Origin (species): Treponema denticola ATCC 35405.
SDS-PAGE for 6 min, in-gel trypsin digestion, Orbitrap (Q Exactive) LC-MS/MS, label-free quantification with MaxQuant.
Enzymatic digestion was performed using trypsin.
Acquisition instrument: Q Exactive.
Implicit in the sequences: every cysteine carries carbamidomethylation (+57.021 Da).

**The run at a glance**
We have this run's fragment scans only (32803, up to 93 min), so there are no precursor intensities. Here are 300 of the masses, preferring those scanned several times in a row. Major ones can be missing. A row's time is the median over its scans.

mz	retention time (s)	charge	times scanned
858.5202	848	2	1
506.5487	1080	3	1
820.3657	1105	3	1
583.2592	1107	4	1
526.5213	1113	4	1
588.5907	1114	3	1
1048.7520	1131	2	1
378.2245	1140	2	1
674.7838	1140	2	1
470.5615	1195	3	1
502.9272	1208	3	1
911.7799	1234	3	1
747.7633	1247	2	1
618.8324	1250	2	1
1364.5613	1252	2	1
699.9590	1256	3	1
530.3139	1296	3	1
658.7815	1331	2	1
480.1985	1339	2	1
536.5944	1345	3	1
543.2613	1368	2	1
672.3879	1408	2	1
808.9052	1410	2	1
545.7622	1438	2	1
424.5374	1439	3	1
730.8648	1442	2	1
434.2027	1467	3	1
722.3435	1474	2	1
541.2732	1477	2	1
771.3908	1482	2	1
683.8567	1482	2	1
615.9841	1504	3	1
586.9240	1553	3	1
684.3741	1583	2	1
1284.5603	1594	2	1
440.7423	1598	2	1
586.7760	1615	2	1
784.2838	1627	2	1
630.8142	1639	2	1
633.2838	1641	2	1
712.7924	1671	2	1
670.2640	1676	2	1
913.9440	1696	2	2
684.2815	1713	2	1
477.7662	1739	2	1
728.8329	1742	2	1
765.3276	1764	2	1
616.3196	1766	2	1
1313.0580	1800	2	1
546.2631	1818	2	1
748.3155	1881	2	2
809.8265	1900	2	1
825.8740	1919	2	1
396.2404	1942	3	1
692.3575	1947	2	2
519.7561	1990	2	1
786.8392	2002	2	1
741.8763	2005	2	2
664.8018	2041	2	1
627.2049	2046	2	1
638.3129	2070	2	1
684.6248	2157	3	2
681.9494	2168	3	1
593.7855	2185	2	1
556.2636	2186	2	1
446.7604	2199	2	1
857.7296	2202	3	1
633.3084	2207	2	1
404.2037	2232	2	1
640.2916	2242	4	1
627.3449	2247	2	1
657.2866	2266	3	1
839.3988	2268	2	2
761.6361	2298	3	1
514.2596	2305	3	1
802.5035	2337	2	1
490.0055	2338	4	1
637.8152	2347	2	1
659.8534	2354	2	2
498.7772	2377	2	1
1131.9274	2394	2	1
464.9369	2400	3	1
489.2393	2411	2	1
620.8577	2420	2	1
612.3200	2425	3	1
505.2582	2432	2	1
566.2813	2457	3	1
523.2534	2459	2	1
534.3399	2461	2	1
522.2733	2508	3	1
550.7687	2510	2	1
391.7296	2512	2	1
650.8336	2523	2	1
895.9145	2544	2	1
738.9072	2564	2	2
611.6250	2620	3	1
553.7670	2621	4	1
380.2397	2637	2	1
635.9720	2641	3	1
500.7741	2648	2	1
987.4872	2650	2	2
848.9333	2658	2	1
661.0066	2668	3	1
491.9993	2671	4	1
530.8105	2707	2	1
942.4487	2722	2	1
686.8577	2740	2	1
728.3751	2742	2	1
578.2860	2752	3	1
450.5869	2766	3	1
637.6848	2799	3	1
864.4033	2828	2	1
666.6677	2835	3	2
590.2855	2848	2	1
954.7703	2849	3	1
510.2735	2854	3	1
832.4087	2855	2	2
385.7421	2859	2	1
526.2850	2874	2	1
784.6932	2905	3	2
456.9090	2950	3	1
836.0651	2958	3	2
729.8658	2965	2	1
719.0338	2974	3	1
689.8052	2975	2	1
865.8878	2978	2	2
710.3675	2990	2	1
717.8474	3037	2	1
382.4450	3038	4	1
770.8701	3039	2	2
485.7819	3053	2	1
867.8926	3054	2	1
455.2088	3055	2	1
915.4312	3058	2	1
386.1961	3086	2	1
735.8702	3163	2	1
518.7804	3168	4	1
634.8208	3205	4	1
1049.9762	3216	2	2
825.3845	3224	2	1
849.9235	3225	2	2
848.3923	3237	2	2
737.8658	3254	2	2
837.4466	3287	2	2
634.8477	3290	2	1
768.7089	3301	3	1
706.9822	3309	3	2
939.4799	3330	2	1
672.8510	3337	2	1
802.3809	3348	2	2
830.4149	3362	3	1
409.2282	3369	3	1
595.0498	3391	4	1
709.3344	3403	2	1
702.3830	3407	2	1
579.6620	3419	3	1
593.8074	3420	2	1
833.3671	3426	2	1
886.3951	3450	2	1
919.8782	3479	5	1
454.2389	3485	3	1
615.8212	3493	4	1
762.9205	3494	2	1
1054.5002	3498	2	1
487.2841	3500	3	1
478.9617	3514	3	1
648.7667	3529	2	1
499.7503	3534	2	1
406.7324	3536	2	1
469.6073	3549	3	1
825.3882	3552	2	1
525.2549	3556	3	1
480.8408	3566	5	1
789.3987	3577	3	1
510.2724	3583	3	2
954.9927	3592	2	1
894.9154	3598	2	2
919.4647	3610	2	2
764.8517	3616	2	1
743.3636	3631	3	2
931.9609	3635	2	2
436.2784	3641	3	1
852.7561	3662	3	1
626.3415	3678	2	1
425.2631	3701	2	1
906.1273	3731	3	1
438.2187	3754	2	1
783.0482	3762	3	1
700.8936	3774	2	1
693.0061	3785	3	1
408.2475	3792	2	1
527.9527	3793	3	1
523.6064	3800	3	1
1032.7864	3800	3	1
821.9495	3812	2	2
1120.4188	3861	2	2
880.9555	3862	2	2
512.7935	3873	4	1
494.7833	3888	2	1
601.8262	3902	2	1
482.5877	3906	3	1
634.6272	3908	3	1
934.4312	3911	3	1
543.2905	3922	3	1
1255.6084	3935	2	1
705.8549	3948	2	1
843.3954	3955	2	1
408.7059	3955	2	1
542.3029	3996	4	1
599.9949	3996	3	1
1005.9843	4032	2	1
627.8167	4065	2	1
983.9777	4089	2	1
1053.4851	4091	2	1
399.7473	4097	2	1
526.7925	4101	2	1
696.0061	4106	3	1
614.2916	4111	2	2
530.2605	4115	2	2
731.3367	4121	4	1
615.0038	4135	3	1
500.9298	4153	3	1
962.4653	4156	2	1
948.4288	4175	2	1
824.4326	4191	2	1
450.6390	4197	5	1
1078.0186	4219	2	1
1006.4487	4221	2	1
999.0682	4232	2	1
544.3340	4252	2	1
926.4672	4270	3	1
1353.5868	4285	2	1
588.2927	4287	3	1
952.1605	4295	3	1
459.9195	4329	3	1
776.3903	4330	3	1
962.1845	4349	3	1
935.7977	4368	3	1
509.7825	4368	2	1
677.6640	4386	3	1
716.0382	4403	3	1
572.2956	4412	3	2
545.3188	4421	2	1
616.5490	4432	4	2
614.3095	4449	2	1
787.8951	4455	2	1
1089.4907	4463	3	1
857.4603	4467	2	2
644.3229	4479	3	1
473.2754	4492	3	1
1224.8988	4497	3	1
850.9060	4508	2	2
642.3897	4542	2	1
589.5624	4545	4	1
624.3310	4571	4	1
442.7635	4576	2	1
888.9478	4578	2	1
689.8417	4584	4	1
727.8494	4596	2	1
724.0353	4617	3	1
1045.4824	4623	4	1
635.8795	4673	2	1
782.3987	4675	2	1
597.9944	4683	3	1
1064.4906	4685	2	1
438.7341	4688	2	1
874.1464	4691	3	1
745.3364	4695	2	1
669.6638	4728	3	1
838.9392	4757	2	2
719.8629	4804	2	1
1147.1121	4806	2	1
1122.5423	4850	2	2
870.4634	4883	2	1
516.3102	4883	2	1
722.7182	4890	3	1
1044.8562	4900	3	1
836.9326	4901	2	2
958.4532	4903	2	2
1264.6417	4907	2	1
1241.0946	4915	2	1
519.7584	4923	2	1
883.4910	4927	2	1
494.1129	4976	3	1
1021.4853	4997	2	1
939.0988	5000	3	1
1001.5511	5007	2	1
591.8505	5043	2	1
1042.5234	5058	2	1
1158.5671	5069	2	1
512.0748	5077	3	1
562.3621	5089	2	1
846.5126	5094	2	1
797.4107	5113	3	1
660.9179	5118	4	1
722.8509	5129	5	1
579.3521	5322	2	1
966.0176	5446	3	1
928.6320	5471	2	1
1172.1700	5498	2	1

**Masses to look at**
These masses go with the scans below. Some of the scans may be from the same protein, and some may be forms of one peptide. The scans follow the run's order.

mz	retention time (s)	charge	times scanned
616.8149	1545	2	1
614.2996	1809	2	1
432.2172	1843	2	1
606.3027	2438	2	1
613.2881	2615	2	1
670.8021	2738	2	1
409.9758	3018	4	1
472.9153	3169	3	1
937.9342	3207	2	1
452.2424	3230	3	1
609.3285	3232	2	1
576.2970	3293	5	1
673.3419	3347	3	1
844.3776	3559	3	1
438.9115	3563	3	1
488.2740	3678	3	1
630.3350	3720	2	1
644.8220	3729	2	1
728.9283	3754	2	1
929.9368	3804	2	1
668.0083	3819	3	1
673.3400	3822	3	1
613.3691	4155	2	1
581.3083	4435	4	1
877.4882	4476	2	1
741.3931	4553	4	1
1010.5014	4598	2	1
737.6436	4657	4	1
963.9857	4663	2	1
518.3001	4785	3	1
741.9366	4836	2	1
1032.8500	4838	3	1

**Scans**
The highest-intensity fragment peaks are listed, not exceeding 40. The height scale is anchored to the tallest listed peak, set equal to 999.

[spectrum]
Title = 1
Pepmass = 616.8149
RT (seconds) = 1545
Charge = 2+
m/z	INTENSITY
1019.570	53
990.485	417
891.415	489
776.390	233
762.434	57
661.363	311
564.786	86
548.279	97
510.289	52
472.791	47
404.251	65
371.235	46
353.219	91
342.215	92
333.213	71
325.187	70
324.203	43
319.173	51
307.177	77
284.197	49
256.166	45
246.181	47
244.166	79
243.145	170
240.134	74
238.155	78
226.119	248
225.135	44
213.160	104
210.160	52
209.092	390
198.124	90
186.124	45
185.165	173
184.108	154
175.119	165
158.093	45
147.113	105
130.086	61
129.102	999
Interpreted peaks: 158.093 y1-17, 175.119 y1, 225.135 b2-18, 226.119 b2-17, 243.145 b2, 319.173 y3, 324.203 b3-18, 325.187 b3-17, 342.215 b3, 548.279 y5, 661.363 y6, 776.390 y7, 891.415 y8, 990.485 y9
Match: NKVDDLTQGSR [99%]

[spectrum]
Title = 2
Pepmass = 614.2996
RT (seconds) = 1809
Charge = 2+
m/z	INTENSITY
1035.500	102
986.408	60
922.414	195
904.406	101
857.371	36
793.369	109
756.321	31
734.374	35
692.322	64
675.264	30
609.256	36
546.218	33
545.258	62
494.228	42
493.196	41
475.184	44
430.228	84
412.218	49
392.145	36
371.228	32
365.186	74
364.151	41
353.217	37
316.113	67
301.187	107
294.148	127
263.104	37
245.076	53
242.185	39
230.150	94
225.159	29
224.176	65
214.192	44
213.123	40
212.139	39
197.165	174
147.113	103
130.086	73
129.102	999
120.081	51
Interpreted peaks: 120.081 immonium F, 129.102 y1-18, 130.086 y1-17, 147.113 y1, 214.192 a2, 224.176 b2-18, 225.159 b2-17, 230.150 y2-64, 242.185 b2, 294.148 y2, 301.187 y3-64, 316.113 int. DEA, 353.217 b3-18, 364.151 int. TFD, 365.186 y3, 371.228 b3, 392.145 int. FDE, 430.228 y4-64, 493.196 int. ETFD, 494.228 y4, 545.258 y5-64, 609.256 y5, 692.322 y6-64, 734.374 b6, 756.321 y6, 793.369 y7-64, 857.371 y7, 922.414 y8-64, 986.408 y8, 1035.500 y9-64
Match: KIETFDEAM[Oxidation]K [99%]

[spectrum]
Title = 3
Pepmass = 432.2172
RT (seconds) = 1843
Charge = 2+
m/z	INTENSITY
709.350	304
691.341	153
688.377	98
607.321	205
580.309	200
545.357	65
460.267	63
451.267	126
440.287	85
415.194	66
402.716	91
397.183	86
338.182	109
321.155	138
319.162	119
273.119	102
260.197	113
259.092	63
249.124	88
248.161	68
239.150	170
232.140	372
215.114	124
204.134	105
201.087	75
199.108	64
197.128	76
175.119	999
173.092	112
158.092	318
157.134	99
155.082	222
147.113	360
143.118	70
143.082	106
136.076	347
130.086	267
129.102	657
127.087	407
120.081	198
Interpreted peaks: 127.087 a2, 136.076 immonium Y, 155.082 b2, 158.092 y1-17, 175.119 y1, 259.092 int. EE, 321.155 y2-17, 338.182 y2, 451.267 y3, 580.309 y4, 691.341 y5-18, 709.350 y5
Match: GPEEIYR [99%]

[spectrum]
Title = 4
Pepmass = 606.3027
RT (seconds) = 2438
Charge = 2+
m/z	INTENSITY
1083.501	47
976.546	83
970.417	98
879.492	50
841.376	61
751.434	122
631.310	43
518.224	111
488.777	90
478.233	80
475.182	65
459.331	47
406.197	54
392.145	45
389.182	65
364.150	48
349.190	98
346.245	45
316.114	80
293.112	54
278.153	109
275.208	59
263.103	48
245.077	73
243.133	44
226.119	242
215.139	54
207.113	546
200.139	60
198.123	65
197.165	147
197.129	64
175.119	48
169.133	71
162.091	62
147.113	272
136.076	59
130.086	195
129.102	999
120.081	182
Relative to scan 2, this peptide measures about 15.99 Da lighter. The peaks in common include that scan's y1. Moved by the same mass: that scan's y2 to 278.153, y3 to 349.190, y4 to 478.233, y7 to 841.376, y8 to 970.417.
Interpreted peaks: 120.081 immonium F, 129.102 y1-18, 130.086 y1-17, 147.113 y1, 278.153 y2, 316.114 int. DEA, 349.190 y3, 364.150 int. TFD, 392.145 int. FDE, 478.233 y4, 841.376 y7, 970.417 y8, 1083.501 y9
Match: KIETFDEAMK [99%]
Apparently also in the isolation window: SFPQYELAKK [z=2] - 275.208 y2, 346.245 y3, 459.331 y4, 751.434 y6, 879.492 y7, 976.546 y8

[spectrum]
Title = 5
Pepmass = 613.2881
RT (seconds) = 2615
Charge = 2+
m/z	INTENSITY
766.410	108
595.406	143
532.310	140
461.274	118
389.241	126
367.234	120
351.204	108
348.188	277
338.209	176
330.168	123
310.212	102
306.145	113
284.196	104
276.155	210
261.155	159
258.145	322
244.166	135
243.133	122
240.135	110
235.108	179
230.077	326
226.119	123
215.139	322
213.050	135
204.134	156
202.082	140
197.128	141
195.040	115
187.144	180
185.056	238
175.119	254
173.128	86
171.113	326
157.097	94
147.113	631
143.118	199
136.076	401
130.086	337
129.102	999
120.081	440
Interpreted peaks: 120.081 immonium F, 129.102 y1-18, 130.086 y1-17, 147.113 y1, 202.082 a2, 213.050 b2-17, 230.077 b2, 258.145 y5-17(2+), 261.155 y2, 306.145 int. SFA, 348.188 y3, 461.274 y4, 532.310 y5, 766.410 y7
Match: DNETSFALSNK [99%]

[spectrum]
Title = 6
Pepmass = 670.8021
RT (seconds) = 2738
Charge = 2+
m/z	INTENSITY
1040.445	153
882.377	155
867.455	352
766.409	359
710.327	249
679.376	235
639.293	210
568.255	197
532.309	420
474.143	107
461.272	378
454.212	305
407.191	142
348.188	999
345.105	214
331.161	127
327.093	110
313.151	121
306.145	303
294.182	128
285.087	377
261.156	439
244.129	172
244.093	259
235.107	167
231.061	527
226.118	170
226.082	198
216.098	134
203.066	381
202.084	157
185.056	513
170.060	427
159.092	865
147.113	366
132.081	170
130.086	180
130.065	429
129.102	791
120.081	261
Relative to scan 5, this peptide measures about 115.03 Da heavier. Shared peaks include scan 5's y1, y2, y3, y4, y5 and y7. Shifted by that mass: that scan's b2 to 345.105 (b3 here).
Interpreted peaks: 120.081 immonium F, 129.102 y1-18, 130.086 y1-17, 147.113 y1, 203.066 a2, 216.098 int. NE-28, 226.082 int. NE-18, 231.061 b2, 235.107 int. SF, 244.093 int. NE, 244.129 y2-17, 261.156 y2, 306.145 int. SFA, 327.093 b3-18, 331.161 y3-17, 345.105 b3, 348.188 y3, 407.191 int. TSFA, 461.272 y4, 474.143 b4, 532.309 y5, 679.376 y6, 766.409 y7, 867.455 y8
Match: DDNETSFALSNK [99%]
Apparently also in the isolation window: WDGTGDAANCFK [z=2] - 294.182 y2, 454.212 y3, 568.255 y4, 639.293 y5, 710.327 y6, 882.377 y8, 1040.445 y10

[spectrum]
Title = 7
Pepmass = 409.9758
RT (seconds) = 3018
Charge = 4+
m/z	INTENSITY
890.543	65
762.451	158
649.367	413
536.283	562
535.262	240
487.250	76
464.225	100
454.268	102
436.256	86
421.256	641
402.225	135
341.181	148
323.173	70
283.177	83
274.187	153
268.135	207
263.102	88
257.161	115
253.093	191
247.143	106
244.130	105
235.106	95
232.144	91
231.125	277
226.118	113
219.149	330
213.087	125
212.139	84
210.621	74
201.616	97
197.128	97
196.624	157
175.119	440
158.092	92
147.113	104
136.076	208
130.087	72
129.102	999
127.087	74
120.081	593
Interpreted peaks: 120.081 immonium F, 127.087 a2, 158.092 y1-17, 175.119 y1, 201.616 b4-18(2+), 210.621 b4(2+), 213.087 int. DP, 219.149 int. FV-28, 235.106 int. DF-28, 244.130 int. DK, 247.143 int. FV, 253.093 int. HD, 257.161 y2-17, 263.102 int. DF, 268.135 b5(2+), 274.187 y2, 283.177 b3, 341.181 int. PDK, 402.225 b4-18, 421.256 y3, 454.268 int. PDKI, 535.262 b5, 536.283 y4, 649.367 y5, 762.451 y6, 890.543 y7
Match: [Delta:H(2)C(2)]-AGKHDPDKIIDFVR [85%]

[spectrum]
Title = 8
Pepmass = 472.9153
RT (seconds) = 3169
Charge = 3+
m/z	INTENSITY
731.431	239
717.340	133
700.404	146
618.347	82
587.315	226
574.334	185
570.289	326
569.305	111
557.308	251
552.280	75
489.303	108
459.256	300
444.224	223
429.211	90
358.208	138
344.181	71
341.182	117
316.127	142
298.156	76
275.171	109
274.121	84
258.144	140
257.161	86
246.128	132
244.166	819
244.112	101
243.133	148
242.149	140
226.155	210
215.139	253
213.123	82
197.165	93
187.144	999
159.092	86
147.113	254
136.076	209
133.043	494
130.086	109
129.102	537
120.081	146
Interpreted peaks: 129.102 y1-18, 130.086 y1-17, 133.043 immonium C(cam), 147.113 y1, 159.092 immonium W, 215.139 int. EL-28, 226.155 y2-18, 242.149 int. LQ, 243.133 int. EL, 244.166 y2, 246.128 int. LC-28, 274.121 int. LC, 298.156 b2-17, 316.127 int. WE, 341.182 y3-17, 358.208 y3, 429.211 int. WEL, 444.224 b3, 459.256 y4, 557.308 b4, 569.305 y5-18, 570.289 y5-17, 587.315 y5, 700.404 y6, 717.340 b5
Match: KWELCLQTNPK [99%]

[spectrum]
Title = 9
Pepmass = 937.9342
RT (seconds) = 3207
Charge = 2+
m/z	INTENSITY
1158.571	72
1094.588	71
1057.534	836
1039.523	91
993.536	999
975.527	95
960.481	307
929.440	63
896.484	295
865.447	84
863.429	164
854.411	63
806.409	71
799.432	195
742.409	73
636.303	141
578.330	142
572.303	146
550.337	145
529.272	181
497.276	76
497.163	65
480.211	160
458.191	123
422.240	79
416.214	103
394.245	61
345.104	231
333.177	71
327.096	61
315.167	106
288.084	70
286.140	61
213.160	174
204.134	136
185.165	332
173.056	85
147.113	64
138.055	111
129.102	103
Interpreted peaks: 129.102 y1-18, 147.113 y1, 173.056 int. GD, 185.165 a2, 204.134 y2, 213.160 b2, 286.140 int. LGD, 288.084 int. DGD, 315.167 y3-18, 333.177 y3, 345.104 int. GDGD, 416.214 y4-64, 422.240 int. PPGGL, 480.211 y4, 529.272 y11(2+), 572.303 y6-64, 636.303 y6, 742.409 y8-64, 799.432 y9-64, 806.409 y8, 863.429 y9, 896.484 y10-64, 960.481 y10, 993.536 y11-64, 1039.523 y11-18, 1057.534 y11, 1094.588 y12-64, 1158.571 y12
Match: VLGDGDCTPPGGLGVM[Oxidation]EGK [99%]

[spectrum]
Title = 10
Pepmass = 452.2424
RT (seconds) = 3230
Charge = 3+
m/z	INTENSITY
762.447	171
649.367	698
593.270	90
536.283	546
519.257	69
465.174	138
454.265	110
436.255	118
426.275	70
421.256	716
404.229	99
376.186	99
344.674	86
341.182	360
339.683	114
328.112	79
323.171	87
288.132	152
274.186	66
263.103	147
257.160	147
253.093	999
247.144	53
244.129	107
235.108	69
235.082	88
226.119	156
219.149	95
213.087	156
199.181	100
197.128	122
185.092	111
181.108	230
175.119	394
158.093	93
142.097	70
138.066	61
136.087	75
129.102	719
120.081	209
Relative to scan 7, the neutral mass is about 282.17 Da lighter. Recurring here: that scan's y1, y2, y3, y4, y5 and y6. Shifted by that mass: scan 7's b5 to 253.093 (b2 here).
Interpreted peaks: 120.081 immonium F, 158.093 y1-17, 175.119 y1, 185.092 int. DP-28, 213.087 int. DP, 219.149 int. FV-28, 235.082 b2-18, 235.108 int. DF-28, 244.129 int. DK, 247.144 int. FV, 253.093 b2, 257.160 y2-17, 263.103 int. DF, 274.186 y2, 288.132 b5-18(2+), 328.112 int. DPD, 341.182 int. PDK, 344.674 b6-18(2+), 376.186 int. IDF, 404.229 y3-17, 421.256 y3, 454.265 int. PDKI, 465.174 b4, 519.257 y4-17, 536.283 y4, 593.270 b5, 649.367 y5, 762.447 y6
Match: HDPDKIIDFVR [99%]

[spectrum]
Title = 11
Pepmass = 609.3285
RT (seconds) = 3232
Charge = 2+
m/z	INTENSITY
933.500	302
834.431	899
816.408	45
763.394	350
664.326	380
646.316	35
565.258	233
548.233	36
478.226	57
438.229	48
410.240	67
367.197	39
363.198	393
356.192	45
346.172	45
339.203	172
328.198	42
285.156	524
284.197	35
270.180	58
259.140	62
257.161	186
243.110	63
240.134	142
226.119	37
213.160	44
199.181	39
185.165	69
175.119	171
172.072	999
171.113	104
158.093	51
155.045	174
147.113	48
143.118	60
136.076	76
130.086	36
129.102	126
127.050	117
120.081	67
Interpreted peaks: 143.118 int. VA-28, 155.045 b2-17, 158.093 y1-17, 171.113 int. VA, 172.072 b2, 175.119 y1, 185.165 int. LV-28, 213.160 int. LV, 257.161 a3, 259.140 y2-17, 270.180 int. VAV, 284.197 int. LVA, 285.156 b3, 346.172 y3-17, 363.198 y3, 367.197 b4-17, 478.226 y4, 548.233 y5-17, 565.258 y5, 646.316 y6-18, 664.326 y6, 763.394 y7, 834.431 y8, 933.500 y9
Match: GNLVAVVSDSTR [99%]

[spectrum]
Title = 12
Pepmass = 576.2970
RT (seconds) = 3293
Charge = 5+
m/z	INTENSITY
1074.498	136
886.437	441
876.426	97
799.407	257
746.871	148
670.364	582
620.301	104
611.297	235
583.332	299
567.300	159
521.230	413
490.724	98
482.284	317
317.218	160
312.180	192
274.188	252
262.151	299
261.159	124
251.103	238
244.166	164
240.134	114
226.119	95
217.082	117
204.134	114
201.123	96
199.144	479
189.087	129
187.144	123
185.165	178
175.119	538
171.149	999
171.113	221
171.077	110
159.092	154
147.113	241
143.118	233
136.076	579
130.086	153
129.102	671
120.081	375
Interpreted peaks: 143.118 int. VA-28, 171.077 int. ST-18, 171.113 int. VA, 171.149 a2, 175.119 y1, 189.087 int. ST, 199.144 b2, 217.082 int. SE, 312.180 y2, 482.284 y4, 567.300 y16(3+), 583.332 y5, 670.364 y6, 799.407 y7, 886.437 y8, 1074.498 y10
Match: VVVAEKNDEGHLQITGIGMSESTGIHR [90%]

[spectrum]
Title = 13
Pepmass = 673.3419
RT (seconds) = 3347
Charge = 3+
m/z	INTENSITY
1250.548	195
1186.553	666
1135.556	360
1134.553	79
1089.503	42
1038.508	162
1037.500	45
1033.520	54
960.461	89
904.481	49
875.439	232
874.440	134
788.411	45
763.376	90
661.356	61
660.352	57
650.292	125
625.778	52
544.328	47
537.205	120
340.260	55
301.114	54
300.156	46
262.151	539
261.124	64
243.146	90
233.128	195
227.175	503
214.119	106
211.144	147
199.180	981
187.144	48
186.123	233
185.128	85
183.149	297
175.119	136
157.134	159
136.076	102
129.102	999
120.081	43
Interpreted peaks: 175.119 y1, 199.180 a2, 227.175 b2, 243.146 int. GGK, 262.151 y2, 300.156 int. LAD, 301.114 int. ADGG, 340.260 b3, 537.205 y4, 625.778 y10(2+), 650.292 y5, 763.376 y6, 960.461 y8-64, 1089.503 y9-64, 1186.553 y10-64, 1250.548 y10
Match: LILADGGKPENM[Oxidation]IICDSR [90%]

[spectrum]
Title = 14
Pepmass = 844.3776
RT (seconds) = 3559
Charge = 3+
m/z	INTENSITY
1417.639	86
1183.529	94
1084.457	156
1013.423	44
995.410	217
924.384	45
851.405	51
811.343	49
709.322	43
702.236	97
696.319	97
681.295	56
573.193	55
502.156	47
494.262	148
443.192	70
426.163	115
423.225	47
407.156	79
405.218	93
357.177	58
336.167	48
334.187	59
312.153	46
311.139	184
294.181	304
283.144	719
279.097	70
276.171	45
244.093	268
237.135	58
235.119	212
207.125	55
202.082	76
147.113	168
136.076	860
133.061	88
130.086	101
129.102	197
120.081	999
Interpreted peaks: none made
Match: unknown

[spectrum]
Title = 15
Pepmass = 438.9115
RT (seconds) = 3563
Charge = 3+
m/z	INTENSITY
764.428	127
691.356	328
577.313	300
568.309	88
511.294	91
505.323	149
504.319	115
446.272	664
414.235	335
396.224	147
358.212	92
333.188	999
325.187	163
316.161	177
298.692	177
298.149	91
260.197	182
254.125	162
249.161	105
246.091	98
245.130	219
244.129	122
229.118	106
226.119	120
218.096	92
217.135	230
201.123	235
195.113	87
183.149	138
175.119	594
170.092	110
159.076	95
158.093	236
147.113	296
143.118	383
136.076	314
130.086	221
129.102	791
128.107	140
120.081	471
Interpreted peaks: 143.118 a2, 158.093 y1-17, 159.076 int. GT, 175.119 y1, 217.135 int. MI-28, 218.096 int. NM-28, 244.129 int. KD, 245.130 int. MI, 246.091 int. NM, 316.161 y3-17, 325.187 int. PLN, 333.188 y3, 396.224 b4-18, 414.235 b4, 446.272 y4, 577.313 y5, 691.356 y6
Match: GIKDPLNMIGTR [99%]

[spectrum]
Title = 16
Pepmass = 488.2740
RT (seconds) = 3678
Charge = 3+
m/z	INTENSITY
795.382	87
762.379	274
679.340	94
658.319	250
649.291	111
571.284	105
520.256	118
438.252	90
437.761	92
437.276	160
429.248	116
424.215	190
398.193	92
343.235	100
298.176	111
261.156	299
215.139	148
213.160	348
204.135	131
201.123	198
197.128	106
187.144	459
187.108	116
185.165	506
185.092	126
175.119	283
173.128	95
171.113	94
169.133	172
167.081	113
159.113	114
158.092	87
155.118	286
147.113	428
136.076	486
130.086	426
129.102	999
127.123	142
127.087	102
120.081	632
Interpreted peaks: 120.081 immonium F, 127.123 a1, 129.102 y1-18, 130.086 y1-17, 136.076 immonium Y, 147.113 y1, 155.118 b1, 173.128 int. LS-28, 185.165 int. VL-28, 187.108 y2-17, 187.144 int. LT-28, 197.128 int. LT-18, 201.123 int. LS, 204.135 y2, 213.160 int. VL, 215.139 int. LT, 261.156 y3, 398.193 y7(2+), 424.215 y4, 437.276 b4-17, 437.761 b8-18(2+), 438.252 b8-17(2+), 571.284 y5, 658.319 y6, 795.382 y7
Match: [Delta:H(2)C(2)]-KLSVLTHSFYGGK [90%]

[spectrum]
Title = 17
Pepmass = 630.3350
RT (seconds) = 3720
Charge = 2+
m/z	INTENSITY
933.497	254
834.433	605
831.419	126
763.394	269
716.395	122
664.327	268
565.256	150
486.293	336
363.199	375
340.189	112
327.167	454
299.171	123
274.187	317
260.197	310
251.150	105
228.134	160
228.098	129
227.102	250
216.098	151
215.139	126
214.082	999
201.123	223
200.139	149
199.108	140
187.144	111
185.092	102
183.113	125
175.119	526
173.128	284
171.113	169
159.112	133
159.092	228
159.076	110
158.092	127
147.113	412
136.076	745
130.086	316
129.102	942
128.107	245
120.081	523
Relative to scan 11, the neutral mass is about 42.01 Da heavier. Shared peaks include scan 11's y1, y3, y5, y6, y7, y8 and y9. Shifted by that mass: scan 11's b2 to 214.082, b3 to 327.167.
Interpreted peaks: 158.092 y1-17, 175.119 y1, 214.082 b2, 299.171 a3, 327.167 b3, 363.199 y3, 565.256 y5, 664.327 y6, 763.394 y7, 834.433 y8, 933.497 y9
Match: [Acetyl]-GNLVAVVSDSTR [85%]

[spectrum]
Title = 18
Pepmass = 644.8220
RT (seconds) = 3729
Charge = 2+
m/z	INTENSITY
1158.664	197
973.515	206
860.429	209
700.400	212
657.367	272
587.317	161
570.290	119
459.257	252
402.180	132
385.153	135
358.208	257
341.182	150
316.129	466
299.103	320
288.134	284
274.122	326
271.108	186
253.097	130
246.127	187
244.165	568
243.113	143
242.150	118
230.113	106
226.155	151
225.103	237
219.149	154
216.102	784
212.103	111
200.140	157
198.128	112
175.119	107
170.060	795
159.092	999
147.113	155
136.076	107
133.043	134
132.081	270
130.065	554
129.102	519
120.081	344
Compared with scan 8, this peptide measures about 128.09 Da lighter. Recurring here: that scan's y1, y2, y3, y4, y5 and y6. Shifted by that mass: scan 8's b3 to 316.129 (b2 here).
Interpreted peaks: 129.102 y1-18, 133.043 immonium C(cam), 147.113 y1, 159.092 immonium W, 226.155 y2-18, 244.165 y2, 288.134 a2, 316.129 b2, 341.182 y3-17, 358.208 y3, 402.180 int. CLQ, 459.257 y4, 570.290 y5-17, 587.317 y5, 700.400 y6, 860.429 y7, 973.515 y8
Match: WELCLQTNPK [99%]

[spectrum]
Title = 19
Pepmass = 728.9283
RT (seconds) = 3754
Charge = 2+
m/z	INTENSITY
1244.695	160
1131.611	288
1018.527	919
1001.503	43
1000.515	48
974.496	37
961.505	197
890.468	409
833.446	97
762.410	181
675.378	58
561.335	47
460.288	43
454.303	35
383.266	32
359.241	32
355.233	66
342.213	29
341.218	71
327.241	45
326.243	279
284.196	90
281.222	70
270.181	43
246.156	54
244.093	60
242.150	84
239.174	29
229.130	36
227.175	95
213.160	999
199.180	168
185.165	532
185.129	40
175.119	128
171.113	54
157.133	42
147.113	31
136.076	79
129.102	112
Interpreted peaks: 157.133 int. IA-28, 171.113 int. LG, 175.119 y1, 185.129 int. IA, 185.165 a2, 199.180 int. LL-28, 213.160 b2, 227.175 int. LL, 229.130 y2-17, 242.150 int. LGA, 246.156 y2, 284.196 int. LLG, 326.243 b3, 342.213 y3-17, 355.233 int. LLGA, 359.241 y3, 383.266 int. VLLG, 460.288 y4, 561.335 y5, 675.378 y6, 762.410 y7, 833.446 y8, 890.468 y9, 961.505 y10, 1000.515 y11-18, 1001.503 y11-17, 1018.527 y11, 1131.611 y12, 1244.695 y13
Match: IVLLGAGASNTTIAR [99%]

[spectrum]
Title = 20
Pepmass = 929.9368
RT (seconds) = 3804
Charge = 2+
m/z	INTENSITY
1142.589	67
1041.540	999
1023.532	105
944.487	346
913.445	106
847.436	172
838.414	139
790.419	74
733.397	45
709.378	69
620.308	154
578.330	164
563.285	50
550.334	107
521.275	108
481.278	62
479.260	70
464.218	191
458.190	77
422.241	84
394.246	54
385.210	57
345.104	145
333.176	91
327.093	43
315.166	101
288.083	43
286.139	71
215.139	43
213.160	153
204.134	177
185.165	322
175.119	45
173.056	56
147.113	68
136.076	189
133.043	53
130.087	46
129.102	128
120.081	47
Against scan 9, this peptide measures about 15.99 Da lighter. Recurring here: scan 9's b2, y1, y2 and y3. Shifted by that mass: scan 9's y4 to 464.218, y6 to 620.308, y8 to 790.419, y9 to 847.436, y10 to 944.487.
Interpreted peaks: 129.102 y1-18, 130.087 y1-17, 133.043 immonium C(cam), 147.113 y1, 173.056 int. GD, 185.165 a2, 204.134 y2, 213.160 b2, 286.139 int. LGD, 288.083 int. DGD, 315.166 y3-18, 333.176 y3, 345.104 int. GDGD, 385.210 b4, 422.241 int. PPGGL, 464.218 y4, 479.260 int. PPGGLG, 481.278 int. PGGLGV, 521.275 y11(2+), 563.285 y5, 620.308 y6, 733.397 y7, 790.419 y8, 847.436 y9, 944.487 y10, 1023.532 y11-18, 1041.540 y11, 1142.589 y12
Match: VLGDGDCTPPGGLGVMEGK [99%]

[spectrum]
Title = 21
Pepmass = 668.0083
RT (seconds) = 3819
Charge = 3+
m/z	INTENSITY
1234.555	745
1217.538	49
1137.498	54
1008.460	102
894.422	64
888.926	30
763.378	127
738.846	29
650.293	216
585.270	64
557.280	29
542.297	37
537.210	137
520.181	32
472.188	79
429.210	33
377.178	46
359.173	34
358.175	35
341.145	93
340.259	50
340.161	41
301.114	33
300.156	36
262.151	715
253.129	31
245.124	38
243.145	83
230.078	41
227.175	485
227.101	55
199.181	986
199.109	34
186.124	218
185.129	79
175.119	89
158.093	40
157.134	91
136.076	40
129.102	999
Relative to scan 13, this peptide measures about 16.00 Da lighter. Shared peaks include scan 13's b2, b3, y1, y2, y4, y5 and y6. Shifted by that mass: scan 13's y10 to 1234.555.
Interpreted peaks: 157.134 int. LA-28, 158.093 y1-17, 175.119 y1, 185.129 int. LA, 186.124 int. GK, 199.109 int. PE-28, 199.181 a2, 227.101 int. PE, 227.175 b2, 230.078 int. DGG, 243.145 int. GGK, 245.124 y2-17, 262.151 y2, 300.156 int. LAD, 301.114 int. ADGG, 340.259 b3, 341.145 int. PEN, 358.175 int. DGGK, 359.173 int. NMI, 377.178 y3, 472.188 int. PENM, 520.181 y4-17, 537.210 y4, 585.270 int. PENMI, 650.293 y5, 738.846 y13(2+), 763.378 y6, 894.422 y7, 1008.460 y8, 1137.498 y9, 1217.538 y10-17, 1234.555 y10
Match: LILADGGKPENMIICDSR [99%]

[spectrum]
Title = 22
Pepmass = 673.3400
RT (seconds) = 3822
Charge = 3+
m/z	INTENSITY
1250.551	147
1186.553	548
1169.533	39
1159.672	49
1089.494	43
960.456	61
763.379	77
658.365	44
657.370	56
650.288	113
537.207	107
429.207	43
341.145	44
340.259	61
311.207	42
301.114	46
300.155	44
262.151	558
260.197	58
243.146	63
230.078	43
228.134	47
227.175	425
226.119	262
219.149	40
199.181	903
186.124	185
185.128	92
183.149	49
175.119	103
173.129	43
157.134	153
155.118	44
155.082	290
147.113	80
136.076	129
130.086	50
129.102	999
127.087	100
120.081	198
The same precursor as scan 13, but 8 min later. The peaks in common include scan 13's b2, b3, y1, y2, y4, y5, y6 and y10.
Interpreted peaks: 175.119 y1, 199.181 a2, 227.175 b2, 230.078 int. DGG, 243.146 int. GGK, 262.151 y2, 300.155 int. LAD, 301.114 int. ADGG, 340.259 b3, 341.145 int. PEN, 537.207 y4, 650.288 y5, 763.379 y6, 960.456 y8-64, 1089.494 y9-64, 1186.553 y10-64, 1250.551 y10
Match: LILADGGKPENM[Oxidation]IICDSR [90%]

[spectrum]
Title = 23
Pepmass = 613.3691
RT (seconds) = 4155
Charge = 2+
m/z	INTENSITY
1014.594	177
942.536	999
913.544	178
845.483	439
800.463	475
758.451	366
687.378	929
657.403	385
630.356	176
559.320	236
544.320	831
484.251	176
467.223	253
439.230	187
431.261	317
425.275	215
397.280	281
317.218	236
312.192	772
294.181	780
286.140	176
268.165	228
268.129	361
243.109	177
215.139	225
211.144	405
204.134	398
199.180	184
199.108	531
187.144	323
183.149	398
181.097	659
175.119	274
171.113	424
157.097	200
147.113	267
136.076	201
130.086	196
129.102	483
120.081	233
Interpreted peaks: 171.113 b2, 175.119 y1, 268.129 int. PST-18, 268.165 int. GIP, 286.140 int. PST, 544.320 y6, 657.403 y7, 758.451 y8, 845.483 y9, 942.536 y10
Match: LGIPSTIGGVVGR [99%]

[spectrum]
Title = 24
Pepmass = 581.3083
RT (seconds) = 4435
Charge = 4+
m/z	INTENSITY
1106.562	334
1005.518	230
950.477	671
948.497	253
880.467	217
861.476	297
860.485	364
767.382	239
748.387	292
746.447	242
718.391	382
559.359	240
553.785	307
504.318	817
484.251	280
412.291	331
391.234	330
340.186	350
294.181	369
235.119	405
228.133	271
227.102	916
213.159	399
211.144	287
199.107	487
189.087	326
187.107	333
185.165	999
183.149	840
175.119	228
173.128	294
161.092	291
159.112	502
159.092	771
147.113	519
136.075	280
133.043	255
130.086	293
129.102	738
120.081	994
Interpreted peaks: 120.081 immonium F, 129.102 y1-18, 130.086 y1-17, 133.043 immonium C(cam), 147.113 y1, 159.092 immonium W, 340.186 int. IPE, 412.291 b4, 484.251 y4, 553.785 y9(2+), 559.359 b5, 767.382 y6, 880.467 y7, 1005.518 b9, 1106.562 y9
Match: KAIVFTCANPIPEIWPHEAK via the M+1 peak [90%]

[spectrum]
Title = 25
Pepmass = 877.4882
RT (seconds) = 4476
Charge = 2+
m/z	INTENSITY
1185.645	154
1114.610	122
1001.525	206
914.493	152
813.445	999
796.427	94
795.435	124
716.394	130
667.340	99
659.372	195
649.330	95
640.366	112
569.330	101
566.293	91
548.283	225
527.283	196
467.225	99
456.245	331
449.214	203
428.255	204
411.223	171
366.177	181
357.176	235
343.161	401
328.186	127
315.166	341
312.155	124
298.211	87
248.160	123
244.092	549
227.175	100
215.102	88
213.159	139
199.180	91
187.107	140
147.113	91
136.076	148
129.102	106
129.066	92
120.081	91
Interpreted peaks: 129.066 b2, 129.102 y1-18, 147.113 y1, 187.107 int. DV-28, 199.180 int. LI-28, 213.159 int. VL, 215.102 int. DV, 227.175 int. LI, 244.092 b3, 248.160 y2, 298.211 int. LIA, 315.166 a4, 328.186 int. DVL, 343.161 b4, 366.177 int. PGPN, 456.245 b5, 467.225 int. PGPNT, 566.293 int. PGPNTV, 569.330 b6, 640.366 b7, 659.372 y6, 716.394 y7, 795.435 y8-18, 796.427 y8-17, 813.445 y8, 914.493 y9, 1001.525 y10, 1114.610 y11, 1185.645 y12
Match: GADVLIALSTPGPNTVTK [99%]

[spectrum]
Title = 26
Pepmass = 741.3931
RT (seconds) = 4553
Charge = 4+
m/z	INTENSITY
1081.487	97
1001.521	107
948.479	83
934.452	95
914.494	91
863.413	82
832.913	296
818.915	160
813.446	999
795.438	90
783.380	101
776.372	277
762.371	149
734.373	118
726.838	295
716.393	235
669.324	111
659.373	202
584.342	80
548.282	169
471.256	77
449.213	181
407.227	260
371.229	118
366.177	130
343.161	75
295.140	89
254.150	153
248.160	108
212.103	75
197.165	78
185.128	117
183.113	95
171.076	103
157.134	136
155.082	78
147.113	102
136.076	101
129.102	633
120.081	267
Compared with scan 2, the neutral mass is about 1734.96 Da heavier. Shared peaks include that scan's b3, b6 and y1.
Interpreted peaks: 120.081 immonium F, 129.102 y1-18, 147.113 y1, 155.082 int. PG, 157.134 int. IA-28, 185.128 int. IA, 212.103 int. PN, 248.160 y2, 343.161 int. GADV, 366.177 int. PGPN, 371.229 b3, 407.227 y8(2+), 659.373 y6, 669.324 b12(2+), 716.393 y7, 726.838 b13(2+), 734.373 b6, 776.372 b14(2+), 795.438 y8-18, 813.446 y8, 832.913 b15(2+), 863.413 b7, 914.494 y9, 934.452 b8, 1001.521 y10, 1081.487 b9
Match: KIETFDEAM[Oxidation]KGADVLIALSTPGPNTVTK [99%]

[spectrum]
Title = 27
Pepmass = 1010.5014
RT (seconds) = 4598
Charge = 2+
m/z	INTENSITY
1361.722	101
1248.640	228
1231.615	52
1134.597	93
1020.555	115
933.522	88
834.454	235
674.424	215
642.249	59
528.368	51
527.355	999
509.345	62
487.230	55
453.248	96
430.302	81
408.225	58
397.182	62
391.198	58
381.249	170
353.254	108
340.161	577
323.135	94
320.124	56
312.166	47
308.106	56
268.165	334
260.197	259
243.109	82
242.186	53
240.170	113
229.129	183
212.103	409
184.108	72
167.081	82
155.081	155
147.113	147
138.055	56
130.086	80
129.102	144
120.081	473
Interpreted peaks: 120.081 immonium F, 129.102 y1-18, 130.086 y1-17, 147.113 y1, 155.081 int. PG, 184.108 int. PN-28, 212.103 int. PN, 242.186 y2-18, 243.109 int. NQ, 260.197 y2, 268.165 int. PGI, 308.106 int. CF, 320.124 b3, 340.161 int. PNQ, 381.249 int. PGIL, 430.302 y4, 453.248 int. PNQI, 487.230 int. FPNQ, 527.355 y5, 642.249 b6-17, 674.424 y6, 834.454 y7, 933.522 y8, 1020.555 y9, 1134.597 y10, 1231.615 y11-17, 1248.640 y11, 1361.722 y12
Match: GDFPNQINNSVCFPGILK [99%]

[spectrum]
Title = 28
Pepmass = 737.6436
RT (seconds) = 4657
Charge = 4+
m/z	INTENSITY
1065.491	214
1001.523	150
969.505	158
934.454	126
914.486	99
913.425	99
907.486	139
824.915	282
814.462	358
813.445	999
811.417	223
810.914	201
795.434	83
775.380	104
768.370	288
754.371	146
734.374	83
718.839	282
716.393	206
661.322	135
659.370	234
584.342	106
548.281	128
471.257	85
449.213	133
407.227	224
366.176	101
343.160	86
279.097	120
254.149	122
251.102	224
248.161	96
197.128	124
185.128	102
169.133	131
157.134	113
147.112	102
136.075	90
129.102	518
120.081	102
Interpreted peaks: 120.081 immonium F, 129.102 y1-18, 147.112 y1, 157.134 int. IA-28, 185.128 int. IA, 248.161 y2, 343.160 int. GADV, 366.176 int. PGPN, 407.227 y8(2+), 659.370 y6, 661.322 b12(2+), 716.393 y7, 718.839 b13(2+), 734.374 b6, 768.370 b14(2+), 795.434 y8-18, 813.445 y8, 824.915 b15(2+), 914.486 y9, 934.454 b8, 1001.523 y10, 1065.491 b9
Match: KIETFDEAMKGADVLIALSTPGPNTVTK via the M+1 peak [99%]

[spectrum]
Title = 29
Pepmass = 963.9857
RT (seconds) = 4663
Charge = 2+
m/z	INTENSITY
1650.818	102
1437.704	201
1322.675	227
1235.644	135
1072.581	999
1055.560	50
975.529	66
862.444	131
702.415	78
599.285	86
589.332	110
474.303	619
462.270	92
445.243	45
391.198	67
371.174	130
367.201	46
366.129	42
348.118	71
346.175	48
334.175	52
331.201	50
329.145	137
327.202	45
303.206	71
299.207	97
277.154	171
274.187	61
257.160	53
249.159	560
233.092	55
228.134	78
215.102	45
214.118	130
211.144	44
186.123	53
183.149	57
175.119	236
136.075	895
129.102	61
Interpreted peaks: 136.075 immonium Y, 175.119 y1, 183.149 int. PL-28, 211.144 int. PL, 214.118 int. GGV, 215.102 int. VD, 228.134 int. LGG, 249.159 a2, 257.160 y2-17, 274.187 y2, 277.154 b2, 327.202 int. LGGV, 329.145 int. GGVD, 334.175 b3, 348.118 int. DSY-18, 366.129 int. DSY, 371.174 int. PLC, 391.198 b4, 474.303 y4, 589.332 y5, 599.285 int. PLCID, 702.415 y6, 862.444 y7, 975.529 y8, 1055.560 y9-17, 1072.581 y9, 1235.644 y10, 1322.675 y11, 1437.704 y12, 1650.818 y15
Match: YLGGVDSYPLCIDSIVR [99%]

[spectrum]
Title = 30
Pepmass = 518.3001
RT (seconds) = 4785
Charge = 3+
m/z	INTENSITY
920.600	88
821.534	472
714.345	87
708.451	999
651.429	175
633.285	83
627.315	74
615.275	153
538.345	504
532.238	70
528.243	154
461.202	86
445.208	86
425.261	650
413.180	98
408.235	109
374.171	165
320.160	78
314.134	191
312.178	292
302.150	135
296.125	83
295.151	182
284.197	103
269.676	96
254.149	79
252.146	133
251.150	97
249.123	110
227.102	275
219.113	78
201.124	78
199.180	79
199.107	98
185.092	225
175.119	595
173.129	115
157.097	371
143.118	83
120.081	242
Interpreted peaks: 120.081 immonium F, 157.097 a2, 173.129 int. TV-28, 175.119 y1, 185.092 b2, 199.107 int. PE-28, 201.124 int. TV, 219.113 int. FA, 227.102 int. PE, 251.150 int. LH, 269.676 y4(2+), 284.197 int. LGL, 295.151 y2-17, 296.125 b3-18, 302.150 int. FAT-18, 312.178 y2, 314.134 b3, 320.160 int. FAT, 374.171 int. PEF, 408.235 y3-17, 425.261 y3, 445.208 int. PEFA, 461.202 b4, 532.238 b5, 538.345 y4, 615.275 b6-18, 633.285 b6, 651.429 y5, 708.451 y6, 714.345 b7-18, 821.534 y7, 920.600 y8
Match: SPEFATVLGLILHR [98%]

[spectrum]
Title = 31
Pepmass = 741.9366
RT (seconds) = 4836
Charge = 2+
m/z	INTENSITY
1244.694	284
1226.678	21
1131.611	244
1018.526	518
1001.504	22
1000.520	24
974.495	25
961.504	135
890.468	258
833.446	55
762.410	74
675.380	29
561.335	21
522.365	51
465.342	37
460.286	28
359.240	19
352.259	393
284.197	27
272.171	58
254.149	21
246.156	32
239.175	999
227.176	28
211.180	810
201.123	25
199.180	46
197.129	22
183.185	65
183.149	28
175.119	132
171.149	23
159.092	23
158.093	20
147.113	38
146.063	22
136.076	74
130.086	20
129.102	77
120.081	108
Compared with scan 19, the neutral mass is about 26.02 Da heavier. Recurring here: scan 19's y6, y7, y8, y9, y10, y11, y12 and y13. Shifted by that mass: that scan's b2 to 239.175, b3 to 352.259.
Interpreted peaks: 158.093 y1-17, 175.119 y1, 199.180 int. LL-28, 211.180 a2, 227.176 int. LL, 239.175 b2, 246.156 y2, 284.197 int. LLG, 352.259 b3, 359.240 y3, 460.286 y4, 465.342 b4, 522.365 b5, 561.335 y5, 675.380 y6, 762.410 y7, 833.446 y8, 890.468 y9, 961.504 y10, 1000.520 y11-18, 1001.504 y11-17, 1018.526 y11, 1131.611 y12, 1226.678 y13-18, 1244.694 y13
Match: [Delta:H(2)C(2)]-IVLLGAGASNTTIAR [85%]

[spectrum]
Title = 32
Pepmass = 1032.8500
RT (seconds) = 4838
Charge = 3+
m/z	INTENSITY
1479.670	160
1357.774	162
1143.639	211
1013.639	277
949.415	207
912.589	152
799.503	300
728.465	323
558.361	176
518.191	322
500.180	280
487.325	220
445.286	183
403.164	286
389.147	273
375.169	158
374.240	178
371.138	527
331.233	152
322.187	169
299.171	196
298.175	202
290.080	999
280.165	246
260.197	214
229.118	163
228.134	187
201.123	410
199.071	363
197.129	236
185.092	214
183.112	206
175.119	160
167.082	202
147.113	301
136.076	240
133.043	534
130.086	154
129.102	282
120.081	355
Interpreted peaks: 129.102 y1-18, 130.086 y1-17, 133.043 immonium C(cam), 147.113 y1, 201.123 a2, 229.118 b2, 260.197 y2, 299.171 int. LNA, 331.233 y3, 371.138 b3-18, 375.169 int. CIT, 389.147 b3, 403.164 int. CEI, 500.180 b4-18, 518.191 b4, 558.361 y5, 728.465 y7, 799.503 y8, 912.589 y9, 1013.639 y10, 1357.774 y13
Match: EVCEIPVWHDDAQGTACITLAGLLNAIK via the M+2 peak [90%]

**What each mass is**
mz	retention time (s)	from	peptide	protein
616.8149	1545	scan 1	NKVDDLTQGSR	ftsA
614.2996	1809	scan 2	KIETFDEAM[Oxidation]K	Malate dehydrogenase (Q73JN6)
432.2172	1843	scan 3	GPEEIYR	ftsA
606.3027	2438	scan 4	KIETFDEAMK	Malate dehydrogenase (Q73JN6)
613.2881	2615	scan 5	DNETSFALSNK	Malate dehydrogenase (Q73JN6)
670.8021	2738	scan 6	DDNETSFALSNK	Malate dehydrogenase (Q73JN6)
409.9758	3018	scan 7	[Delta:H(2)C(2)]-AGKHDPDKIIDFVR	Malate dehydrogenase (Q73JN6)
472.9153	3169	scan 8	KWELCLQTNPK	Malate dehydrogenase (Q73JN6)
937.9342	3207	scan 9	VLGDGDCTPPGGLGVM[Oxidation]EGK	Malate dehydrogenase (Q73JN6)
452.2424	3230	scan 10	HDPDKIIDFVR	Malate dehydrogenase (Q73JN6)
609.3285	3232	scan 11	GNLVAVVSDSTR	Malate dehydrogenase (Q73JN6)
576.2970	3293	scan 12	VVVAEKNDEGHLQITGIGMSESTGIHR	ftsA
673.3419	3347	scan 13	LILADGGKPENM[Oxidation]IICDSR	Malate dehydrogenase (Q73JN6)
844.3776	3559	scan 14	unknown	-
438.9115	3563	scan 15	GIKDPLNMIGTR	ftsA
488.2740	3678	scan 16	[Delta:H(2)C(2)]-KLSVLTHSFYGGK	Malate dehydrogenase (Q73JN6)
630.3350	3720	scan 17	[Acetyl]-GNLVAVVSDSTR	Malate dehydrogenase (Q73JN6)
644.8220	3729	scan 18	WELCLQTNPK	Malate dehydrogenase (Q73JN6)
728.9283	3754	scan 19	IVLLGAGASNTTIAR	Malate dehydrogenase (Q73JN6)
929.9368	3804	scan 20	VLGDGDCTPPGGLGVMEGK	Malate dehydrogenase (Q73JN6)
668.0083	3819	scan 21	LILADGGKPENMIICDSR	Malate dehydrogenase (Q73JN6)
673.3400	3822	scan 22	LILADGGKPENM[Oxidation]IICDSR	Malate dehydrogenase (Q73JN6)
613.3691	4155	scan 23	LGIPSTIGGVVGR	ftsA
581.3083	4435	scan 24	KAIVFTCANPIPEIWPHEAK via the M+1 peak	Malate dehydrogenase (Q73JN6)
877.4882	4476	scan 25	GADVLIALSTPGPNTVTK	Malate dehydrogenase (Q73JN6)
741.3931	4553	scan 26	KIETFDEAM[Oxidation]KGADVLIALSTPGPNTVTK	Malate dehydrogenase (Q73JN6)
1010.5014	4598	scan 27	GDFPNQINNSVCFPGILK	Malate dehydrogenase (Q73JN6)
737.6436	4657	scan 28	KIETFDEAMKGADVLIALSTPGPNTVTK via the M+1 peak	Malate dehydrogenase (Q73JN6)
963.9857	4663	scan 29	YLGGVDSYPLCIDSIVR	Malate dehydrogenase (Q73JN6)
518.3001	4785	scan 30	SPEFATVLGLILHR	ftsA
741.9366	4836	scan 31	[Delta:H(2)C(2)]-IVLLGAGASNTTIAR	Malate dehydrogenase (Q73JN6)
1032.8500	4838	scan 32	EVCEIPVWHDDAQGTACITLAGLLNAIK via the M+2 peak	Malate dehydrogenase (Q73JN6)

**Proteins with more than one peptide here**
- Scans 1, 3, 12, 15, 23 and 30: 6 peptides of Cell division protein FtsA (ftsA, Q73NF0). These scans cover residues 18-44, 143-154, 285-291, 311-321, 353-365 and 368-381 of its 414 residues.
- Scans 2, 4, 5, 6, 7, 8, 9, 10, 11, 13, 16, 17, 18, 19, 20, 21, 22, 24, 25, 26, 27, 28, 29, 31 and 32: 18 peptides of Malate dehydrogenase (TDE_2446, Q73JN6). These scans cover residues 27-39, 71-113, 119-135, 146-159, 187-214, 225-257, 276-314, 323-342 and 354-371 of its 491 residues.